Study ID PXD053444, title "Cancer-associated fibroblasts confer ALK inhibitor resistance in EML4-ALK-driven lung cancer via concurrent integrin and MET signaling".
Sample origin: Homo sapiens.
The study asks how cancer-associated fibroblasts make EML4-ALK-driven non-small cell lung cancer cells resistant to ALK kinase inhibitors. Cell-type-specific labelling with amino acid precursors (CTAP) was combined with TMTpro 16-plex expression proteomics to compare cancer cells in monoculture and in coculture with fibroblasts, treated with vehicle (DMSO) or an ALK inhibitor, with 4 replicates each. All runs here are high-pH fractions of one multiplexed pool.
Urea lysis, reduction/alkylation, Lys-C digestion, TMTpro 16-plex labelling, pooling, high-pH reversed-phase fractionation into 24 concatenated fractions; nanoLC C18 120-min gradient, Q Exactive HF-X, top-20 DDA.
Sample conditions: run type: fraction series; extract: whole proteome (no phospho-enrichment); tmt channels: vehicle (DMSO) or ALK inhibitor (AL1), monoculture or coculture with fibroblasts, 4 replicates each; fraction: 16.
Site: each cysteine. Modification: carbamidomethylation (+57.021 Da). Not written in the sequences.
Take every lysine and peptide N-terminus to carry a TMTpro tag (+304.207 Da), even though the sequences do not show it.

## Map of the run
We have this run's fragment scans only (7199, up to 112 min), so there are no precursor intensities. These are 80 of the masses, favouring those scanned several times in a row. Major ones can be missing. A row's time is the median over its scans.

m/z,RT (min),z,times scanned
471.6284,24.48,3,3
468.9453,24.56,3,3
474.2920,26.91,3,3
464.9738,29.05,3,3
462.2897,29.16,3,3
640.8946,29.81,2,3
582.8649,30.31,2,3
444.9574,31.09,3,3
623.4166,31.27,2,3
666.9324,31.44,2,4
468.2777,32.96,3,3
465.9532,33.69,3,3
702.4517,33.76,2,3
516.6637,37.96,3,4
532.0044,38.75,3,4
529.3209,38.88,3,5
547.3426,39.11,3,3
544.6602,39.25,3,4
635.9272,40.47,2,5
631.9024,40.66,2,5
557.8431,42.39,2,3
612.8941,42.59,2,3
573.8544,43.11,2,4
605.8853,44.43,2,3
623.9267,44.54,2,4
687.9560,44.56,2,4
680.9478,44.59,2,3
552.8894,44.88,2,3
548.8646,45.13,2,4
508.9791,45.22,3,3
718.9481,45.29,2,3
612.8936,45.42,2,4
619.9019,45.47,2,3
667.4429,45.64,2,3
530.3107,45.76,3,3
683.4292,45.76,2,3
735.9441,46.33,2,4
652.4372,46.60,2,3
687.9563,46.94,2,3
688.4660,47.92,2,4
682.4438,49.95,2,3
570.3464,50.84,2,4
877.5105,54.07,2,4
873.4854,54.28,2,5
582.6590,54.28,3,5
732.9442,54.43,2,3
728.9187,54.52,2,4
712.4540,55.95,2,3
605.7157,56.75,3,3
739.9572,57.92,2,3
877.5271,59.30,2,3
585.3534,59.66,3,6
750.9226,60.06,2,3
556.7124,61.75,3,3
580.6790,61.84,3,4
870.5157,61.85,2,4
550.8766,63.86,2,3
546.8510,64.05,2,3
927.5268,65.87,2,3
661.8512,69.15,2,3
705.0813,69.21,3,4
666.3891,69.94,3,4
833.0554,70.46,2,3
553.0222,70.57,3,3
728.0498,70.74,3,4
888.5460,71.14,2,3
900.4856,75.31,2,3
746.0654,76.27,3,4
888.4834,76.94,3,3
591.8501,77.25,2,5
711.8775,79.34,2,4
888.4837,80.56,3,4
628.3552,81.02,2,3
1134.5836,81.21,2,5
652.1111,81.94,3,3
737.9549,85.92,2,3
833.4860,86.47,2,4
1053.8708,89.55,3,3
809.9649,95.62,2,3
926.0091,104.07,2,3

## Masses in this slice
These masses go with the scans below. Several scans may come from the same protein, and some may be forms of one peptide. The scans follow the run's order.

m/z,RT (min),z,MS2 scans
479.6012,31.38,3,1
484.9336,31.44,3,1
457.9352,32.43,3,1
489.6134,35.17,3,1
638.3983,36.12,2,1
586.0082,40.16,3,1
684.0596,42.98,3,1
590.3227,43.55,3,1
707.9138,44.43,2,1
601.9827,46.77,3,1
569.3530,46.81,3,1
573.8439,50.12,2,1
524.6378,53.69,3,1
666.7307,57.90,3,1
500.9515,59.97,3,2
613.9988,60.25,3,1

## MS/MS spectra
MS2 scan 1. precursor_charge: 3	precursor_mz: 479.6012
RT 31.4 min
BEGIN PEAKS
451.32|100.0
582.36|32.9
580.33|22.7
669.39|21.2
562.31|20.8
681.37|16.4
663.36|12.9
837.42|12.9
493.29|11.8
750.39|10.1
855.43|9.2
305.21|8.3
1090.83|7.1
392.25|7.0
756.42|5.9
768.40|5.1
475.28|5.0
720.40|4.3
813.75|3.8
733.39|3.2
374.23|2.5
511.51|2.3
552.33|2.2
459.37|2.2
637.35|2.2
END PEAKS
What it could be:
1. STSTSSMK (confidence 0.99)
Protein: Microtubule-associated protein 4 (MAP4, P27816)
Marked peaks:
305.21  cleaved tag
392.25  b(1)+
451.32  y(1)+
475.28  b(2)-H2O+
493.29  b(2)+
552.33  a(3)+
562.31  b(3)-H2O+
580.33  b(3)+
582.36  y(2)+
663.36  b(4)-H2O+
669.39  y(3)+
681.37  b(4)+
750.39  b(5)-H2O+
756.42  y(4)+
768.40  b(5)+
837.42  b(6)-H2O+
855.43  b(6)+

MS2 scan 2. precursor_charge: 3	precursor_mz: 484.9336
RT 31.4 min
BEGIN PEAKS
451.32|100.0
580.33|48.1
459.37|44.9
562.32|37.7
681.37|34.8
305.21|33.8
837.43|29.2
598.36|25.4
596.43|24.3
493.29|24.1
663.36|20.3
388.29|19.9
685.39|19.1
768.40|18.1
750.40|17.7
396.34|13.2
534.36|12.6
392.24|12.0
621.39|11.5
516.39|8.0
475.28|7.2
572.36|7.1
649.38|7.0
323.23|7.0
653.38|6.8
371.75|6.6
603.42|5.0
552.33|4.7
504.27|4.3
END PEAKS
Compared with scan 1, this peptide measures about 16.00 Da heavier. Shared peaks include that scan's b(1)+, b(2)+, b(3)+, b(4)+, b(5)+ and y(1)+. Shifted by that mass: that scan's y(2)+ to 598.36, y(3)+ to 685.39.
What it could be:
1. STSTSSM(+15.99)K (confidence 0.99)
Protein: Microtubule-associated protein 4 (MAP4, P27816)
Marked peaks:
305.21  cleaved tag
392.24  b(1)+
451.32  y(1)+
475.28  b(2)-H2O+
493.29  b(2)+
534.36  y(2)-CH4SO+
552.33  a(3)+
562.32  b(3)-H2O+
580.33  b(3)+
598.36  y(2)+
621.39  y(3)-CH4SO+
653.38  a(4)+
663.36  b(4)-H2O+
681.37  b(4)+
685.39  y(3)+
750.40  b(5)-H2O+
768.40  b(5)+
837.43  b(6)-H2O+

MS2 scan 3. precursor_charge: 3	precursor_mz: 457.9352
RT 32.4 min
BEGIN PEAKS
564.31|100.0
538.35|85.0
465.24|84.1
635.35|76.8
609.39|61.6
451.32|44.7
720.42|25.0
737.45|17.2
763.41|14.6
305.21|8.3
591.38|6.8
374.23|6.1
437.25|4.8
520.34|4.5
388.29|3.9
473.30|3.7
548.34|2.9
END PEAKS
What it could be:
1. CVAQASK (confidence 0.99)
Protein: 26S proteasome non-ATPase regulatory subunit 11 (PSMD11, O00231)
Marked peaks:
305.21  cleaved tag
437.25  a(1)+
451.32  y(1)+
465.24  b(1)+
520.34  y(2)-H2O+
538.35  y(2)+
591.38  y(3)-H2O+
609.39  y(3)+
635.35  b(3)+
720.42  y(4)-NH3+
737.45  y(4)+
763.41  b(4)+

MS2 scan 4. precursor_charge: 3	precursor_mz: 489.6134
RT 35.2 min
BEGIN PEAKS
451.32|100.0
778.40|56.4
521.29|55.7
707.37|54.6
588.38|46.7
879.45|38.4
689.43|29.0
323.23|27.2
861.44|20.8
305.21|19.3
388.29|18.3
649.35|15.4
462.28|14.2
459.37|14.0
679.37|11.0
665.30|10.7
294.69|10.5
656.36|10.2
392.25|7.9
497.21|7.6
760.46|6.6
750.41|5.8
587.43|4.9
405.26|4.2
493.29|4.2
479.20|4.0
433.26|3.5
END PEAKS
What it could be:
1. SEWATHK (confidence 0.99)
Protein: Interleukin-6 receptor subunit beta (IL6ST, P40189)
Marked peaks:
294.69  y(2)++
305.21  cleaved tag
392.25  b(1)+
451.32  y(1)+
493.29  a(2)+
521.29  b(2)+
588.38  y(2)+
679.37  a(3)+
689.43  y(3)+
707.37  b(3)+
750.41  a(4)+
760.46  y(4)+
778.40  b(4)+
861.44  b(5)-H2O+
879.45  b(5)+

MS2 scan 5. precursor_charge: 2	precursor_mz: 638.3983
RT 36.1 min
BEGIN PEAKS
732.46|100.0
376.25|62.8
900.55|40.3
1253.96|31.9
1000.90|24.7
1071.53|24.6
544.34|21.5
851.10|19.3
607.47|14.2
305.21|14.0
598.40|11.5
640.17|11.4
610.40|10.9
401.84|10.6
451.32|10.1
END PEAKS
What it could be:
1. APAPPSK (confidence 0.60)
2. something else (confidence 0.40)
Protein: Wings apart-like protein homolog (WAPL, Q7Z5K2), if the peptide is right
Marked peaks:
305.21  cleaved tag
376.25  b(1)+
451.32  y(1)+
544.34  b(3)+
732.46  y(4)+
900.55  y(6)+

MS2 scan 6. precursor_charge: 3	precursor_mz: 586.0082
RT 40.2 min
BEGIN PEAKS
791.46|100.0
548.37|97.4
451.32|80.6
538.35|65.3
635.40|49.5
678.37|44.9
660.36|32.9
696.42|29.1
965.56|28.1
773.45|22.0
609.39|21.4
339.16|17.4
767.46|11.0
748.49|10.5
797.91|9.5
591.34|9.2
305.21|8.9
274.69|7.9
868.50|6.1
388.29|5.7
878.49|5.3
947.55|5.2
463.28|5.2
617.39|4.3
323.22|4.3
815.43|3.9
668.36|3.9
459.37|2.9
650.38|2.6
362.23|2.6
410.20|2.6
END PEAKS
What it could be:
1. GTQSLPTASASK (confidence 0.99)
Protein: Lipid droplet-regulating VLDL assembly factor AUP1 (AUP1, Q9Y679)
Marked peaks:
305.21  cleaved tag
362.23  b(1)+
451.32  y(1)+
463.28  b(2)+
538.35  y(2)+
591.34  b(3)+
609.39  y(3)+
650.38  a(4)+
660.36  b(4)-H2O+
678.37  b(4)+
696.42  y(4)+
767.46  y(5)+
773.45  b(5)-H2O+
791.46  b(5)+
868.50  y(6)+
947.55  y(7)-H2O+
965.56  y(7)+

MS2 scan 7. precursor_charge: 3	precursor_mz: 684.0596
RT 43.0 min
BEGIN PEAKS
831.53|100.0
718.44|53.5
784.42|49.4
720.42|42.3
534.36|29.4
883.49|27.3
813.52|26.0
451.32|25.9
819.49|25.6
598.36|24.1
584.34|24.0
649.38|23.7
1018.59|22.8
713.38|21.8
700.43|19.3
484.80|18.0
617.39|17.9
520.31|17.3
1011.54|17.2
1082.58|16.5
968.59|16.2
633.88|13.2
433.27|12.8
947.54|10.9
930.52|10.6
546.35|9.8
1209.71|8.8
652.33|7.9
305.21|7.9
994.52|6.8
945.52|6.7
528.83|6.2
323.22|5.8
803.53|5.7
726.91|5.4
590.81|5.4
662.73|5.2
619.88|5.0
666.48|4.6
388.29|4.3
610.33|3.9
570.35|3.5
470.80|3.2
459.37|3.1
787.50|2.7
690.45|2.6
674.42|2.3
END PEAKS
What it could be:
1. QIATLHAQVADM(+15.99)K (confidence 0.99)
Protein: Myosin-9 (MYH9, P35579)
Marked peaks:
305.21  cleaved tag
433.27  b(1)+
451.32  y(1)+
484.80  b(6)++
520.31  b(7)++
534.36  y(2)-CH4SO+
546.35  b(2)+
584.34  b(8)++
598.36  y(2)+
610.33  y(8)++
617.39  b(3)+
633.88  b(9)++
649.38  y(3)-CH4SO+
662.73  parent-CH4SO+++
690.45  a(4)+
700.43  b(4)-H2O+
713.38  y(3)+
718.44  b(4)+
720.42  y(4)-CH4SO+
726.91  b(11)++
784.42  y(4)+
803.53  a(5)+
813.52  b(5)-H2O+
819.49  y(5)-CH4SO+
831.53  b(5)+
883.49  y(5)+
947.54  y(6)-CH4SO+
968.59  b(6)+
994.52  y(6)-NH3+
1011.54  y(6)+
1018.59  y(7)-CH4SO+
1082.58  y(7)+

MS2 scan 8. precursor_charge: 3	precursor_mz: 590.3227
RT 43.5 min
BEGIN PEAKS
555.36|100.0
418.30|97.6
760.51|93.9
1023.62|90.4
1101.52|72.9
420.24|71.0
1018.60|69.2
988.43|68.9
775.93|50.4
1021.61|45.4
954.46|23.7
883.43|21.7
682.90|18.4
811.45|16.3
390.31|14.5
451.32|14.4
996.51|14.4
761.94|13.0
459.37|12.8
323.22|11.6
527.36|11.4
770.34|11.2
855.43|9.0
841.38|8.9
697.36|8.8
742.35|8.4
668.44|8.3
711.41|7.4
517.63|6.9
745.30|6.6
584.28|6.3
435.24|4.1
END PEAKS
What it could be:
1. LHLLSRPQDGEAE (confidence 0.99)
Protein: Nurim (NRM, Q8IXM6)
Marked peaks:
390.31  a(1)+
418.30  b(1)+
527.36  a(2)+
555.36  b(2)+
668.44  b(3)+
682.90  b(9)++
711.41  b(10)++
745.30  y(7)+
775.93  b(11)++
811.45  b(12)++
988.43  y(9)+
1101.52  y(10)+

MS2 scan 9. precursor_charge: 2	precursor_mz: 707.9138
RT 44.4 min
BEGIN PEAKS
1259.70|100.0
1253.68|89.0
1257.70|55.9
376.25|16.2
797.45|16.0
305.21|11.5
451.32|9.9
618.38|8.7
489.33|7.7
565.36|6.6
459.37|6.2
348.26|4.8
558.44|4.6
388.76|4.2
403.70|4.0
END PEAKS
What it could be:
1. ALETMNK (confidence 0.90)
Protein: Myelin expression factor 2 (MYEF2, Q9P2K5)
Marked peaks:
305.21  cleaved tag
348.26  a(1)+
376.25  b(1)+
451.32  y(1)+
489.33  b(2)+
565.36  y(2)+
618.38  b(3)+
797.45  y(4)+

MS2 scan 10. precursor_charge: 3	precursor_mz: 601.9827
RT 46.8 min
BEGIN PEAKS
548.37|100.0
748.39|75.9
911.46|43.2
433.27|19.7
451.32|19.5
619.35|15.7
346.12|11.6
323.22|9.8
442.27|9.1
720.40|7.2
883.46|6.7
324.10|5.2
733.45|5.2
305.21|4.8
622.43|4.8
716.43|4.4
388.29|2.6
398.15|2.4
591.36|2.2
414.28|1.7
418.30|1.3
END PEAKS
What it could be:
1. QWEYCGQPK (confidence 0.99)
Protein: Peptidyl-tRNA hydrolase 2, mitochondrial (PTRH2, Q9Y3E5)
Marked peaks:
305.21  cleaved tag
324.10  YC internal
346.12  CGQ internal
433.27  b(1)+
451.32  y(1)+
548.37  y(2)+
591.36  a(2)+
619.35  b(2)+
716.43  y(4)-NH3+
720.40  a(3)+
733.45  y(4)+
748.39  b(3)+
883.46  a(4)+
911.46  b(4)+

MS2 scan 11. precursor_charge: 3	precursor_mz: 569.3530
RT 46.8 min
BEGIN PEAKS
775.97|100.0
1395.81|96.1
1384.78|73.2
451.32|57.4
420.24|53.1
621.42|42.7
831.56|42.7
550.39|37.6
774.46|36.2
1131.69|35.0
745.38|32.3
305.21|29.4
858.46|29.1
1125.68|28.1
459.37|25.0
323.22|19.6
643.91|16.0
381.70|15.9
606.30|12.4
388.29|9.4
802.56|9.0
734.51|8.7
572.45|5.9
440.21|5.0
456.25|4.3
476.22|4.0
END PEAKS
What it could be:
1. DGERLPLAVK (confidence 0.99)
Protein: Coatomer subunit beta' (COPB2, P35606)
Marked peaks:
305.21  cleaved tag
381.70  b(4)++
420.24  b(1)+
451.32  y(1)+
456.25  GERL internal
550.39  y(2)+
606.30  b(3)+
621.42  y(3)+
643.91  y(9)++
734.51  y(4)+
745.38  b(4)-NH3+
831.56  y(5)+
858.46  b(5)-NH3+

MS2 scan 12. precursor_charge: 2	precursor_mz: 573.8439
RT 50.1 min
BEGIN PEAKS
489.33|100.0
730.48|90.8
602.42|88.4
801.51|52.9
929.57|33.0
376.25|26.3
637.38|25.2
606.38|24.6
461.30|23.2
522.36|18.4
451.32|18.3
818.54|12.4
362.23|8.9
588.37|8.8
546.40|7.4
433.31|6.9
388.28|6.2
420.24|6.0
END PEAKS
What it could be:
1. ALLQAQQA (confidence 0.99)
Protein: Argininosuccinate lyase (ASL, P04424)
Marked peaks:
376.25  b(1)+
489.33  b(2)+
602.42  b(3)+
730.48  b(4)+
801.51  b(5)+
929.57  b(6)+

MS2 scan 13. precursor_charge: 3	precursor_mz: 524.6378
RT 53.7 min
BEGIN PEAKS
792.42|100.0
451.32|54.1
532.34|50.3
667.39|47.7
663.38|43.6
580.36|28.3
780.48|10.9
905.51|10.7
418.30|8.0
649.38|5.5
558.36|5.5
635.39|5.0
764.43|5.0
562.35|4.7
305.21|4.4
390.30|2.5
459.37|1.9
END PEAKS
What it could be:
1. LNMELSEK (confidence 0.99)
Protein: Endoplasmic reticulum resident protein 29 (ERP29, P30040)
Marked peaks:
305.21  cleaved tag
390.30  a(1)+
418.30  b(1)+
451.32  y(1)+
532.34  b(2)+
562.35  y(2)-H2O+
580.36  y(2)+
635.39  a(3)+
649.38  y(3)-H2O+
663.38  b(3)+
667.39  y(3)+
764.43  a(4)+
780.48  y(4)+
792.42  b(4)+
905.51  b(5)+

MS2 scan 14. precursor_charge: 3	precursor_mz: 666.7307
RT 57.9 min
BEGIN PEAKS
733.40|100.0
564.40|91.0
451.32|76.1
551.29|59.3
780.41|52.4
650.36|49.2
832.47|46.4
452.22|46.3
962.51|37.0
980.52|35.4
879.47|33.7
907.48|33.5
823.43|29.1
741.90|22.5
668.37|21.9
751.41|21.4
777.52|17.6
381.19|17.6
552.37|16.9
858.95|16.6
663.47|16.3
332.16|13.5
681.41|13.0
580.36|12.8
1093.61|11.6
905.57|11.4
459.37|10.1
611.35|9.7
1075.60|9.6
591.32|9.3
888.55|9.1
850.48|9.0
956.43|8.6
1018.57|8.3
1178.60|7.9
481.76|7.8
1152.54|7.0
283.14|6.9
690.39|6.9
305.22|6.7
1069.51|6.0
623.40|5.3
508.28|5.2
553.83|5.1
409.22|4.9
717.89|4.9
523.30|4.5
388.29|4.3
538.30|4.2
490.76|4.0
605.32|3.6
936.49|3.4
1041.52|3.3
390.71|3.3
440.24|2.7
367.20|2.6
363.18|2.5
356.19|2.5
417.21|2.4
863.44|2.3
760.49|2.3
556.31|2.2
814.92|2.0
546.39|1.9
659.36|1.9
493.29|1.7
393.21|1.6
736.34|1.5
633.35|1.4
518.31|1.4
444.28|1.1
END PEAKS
What it could be:
1. TSSAEVTIQNVIK (confidence 0.99)
Protein: Adhesion G protein-coupled receptor E5 (ADGRE5, P48960)
Marked peaks:
305.22  cleaved tag
356.19  IQN internal
451.32  y(1)+
493.29  b(2)+
546.39  y(2)-H2O+
564.40  y(2)+
633.35  b(4)-H2O+
663.47  y(3)+
760.49  y(4)-NH3+
777.52  y(4)+
780.41  b(5)+
879.47  b(6)+
888.55  y(5)-NH3+
905.57  y(5)+
962.51  b(7)-H2O+
980.52  b(7)+
1075.60  b(8)-H2O+
1093.61  b(8)+

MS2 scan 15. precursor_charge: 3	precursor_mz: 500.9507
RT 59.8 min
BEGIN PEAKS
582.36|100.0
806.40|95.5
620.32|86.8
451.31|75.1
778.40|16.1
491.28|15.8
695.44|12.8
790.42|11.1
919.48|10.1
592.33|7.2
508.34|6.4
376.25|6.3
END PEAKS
What it could be:
1. ADEWLMK (confidence 0.99)
Protein: Myosin-9 (MYH9, P35579) (or a close relative)
Marked peaks:
376.25  b(1)+
451.31  y(1)+
491.28  b(2)+
582.36  y(2)+
592.33  a(3)+
620.32  b(3)+
695.44  y(3)+
778.40  a(4)+
806.40  b(4)+
919.48  b(5)+

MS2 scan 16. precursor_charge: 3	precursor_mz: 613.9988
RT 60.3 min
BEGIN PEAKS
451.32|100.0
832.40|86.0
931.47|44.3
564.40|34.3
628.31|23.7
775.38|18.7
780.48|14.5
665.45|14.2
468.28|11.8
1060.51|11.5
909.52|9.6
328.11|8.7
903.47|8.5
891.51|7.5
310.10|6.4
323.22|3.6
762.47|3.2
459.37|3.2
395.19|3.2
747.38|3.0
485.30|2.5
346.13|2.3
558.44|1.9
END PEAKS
What it could be:
1. YCFGVEDTLK (confidence 0.99)
Protein: Eukaryotic peptide chain release factor subunit 1 (ETF1, P62495)
Marked peaks:
328.11  EDT-H2O internal
346.13  EDT internal
451.32  y(1)+
468.28  b(1)+
564.40  y(2)+
628.31  b(2)+
665.45  y(3)+
747.38  a(3)+
762.47  y(4)-H2O+
775.38  b(3)+
780.48  y(4)+
832.40  b(4)+
891.51  y(5)-H2O+
903.47  a(5)+
909.52  y(5)+
931.47  b(5)+
1060.51  b(6)+

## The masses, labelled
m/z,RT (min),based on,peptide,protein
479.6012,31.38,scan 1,STSTSSMK,MAP4
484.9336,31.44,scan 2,STSTSSM(+15.99)K,MAP4
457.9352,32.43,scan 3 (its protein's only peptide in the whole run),CVAQASK,PSMD11 (rests on one peptide)
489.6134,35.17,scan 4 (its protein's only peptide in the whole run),SEWATHK,IL6ST (rests on one peptide)
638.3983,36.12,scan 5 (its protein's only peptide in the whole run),APAPPSK (uncertain),"WAPL, if the peptide is right (rests on one peptide)"
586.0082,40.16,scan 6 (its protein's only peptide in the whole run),GTQSLPTASASK,AUP1 (rests on one peptide)
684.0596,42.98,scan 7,QIATLHAQVADM(+15.99)K,MYH9
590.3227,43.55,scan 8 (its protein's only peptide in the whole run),LHLLSRPQDGEAE,NRM (rests on one peptide)
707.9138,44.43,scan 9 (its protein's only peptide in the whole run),ALETMNK,MYEF2 (rests on one peptide)
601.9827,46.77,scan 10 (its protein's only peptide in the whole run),QWEYCGQPK,PTRH2 (rests on one peptide)
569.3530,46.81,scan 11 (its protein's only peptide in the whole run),DGERLPLAVK,COPB2 (rests on one peptide)
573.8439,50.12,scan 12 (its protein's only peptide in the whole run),ALLQAQQA,ASL (rests on one peptide)
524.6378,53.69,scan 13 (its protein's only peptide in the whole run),LNMELSEK,ERP29 (rests on one peptide)
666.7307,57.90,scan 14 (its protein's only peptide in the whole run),TSSAEVTIQNVIK,ADGRE5 (rests on one peptide)
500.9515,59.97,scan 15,ADEWLMK,MYH9 (or a close relative)
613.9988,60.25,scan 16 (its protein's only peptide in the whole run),YCFGVEDTLK,ETF1 (rests on one peptide)

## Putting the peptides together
- Scans 7 and 15: 2 peptides of Myosin-9 (MYH9, P35579). These scans cover residues 581-587 and 1358-1370 of its 1960 residues. 1 of the peptides could also come from a close relative.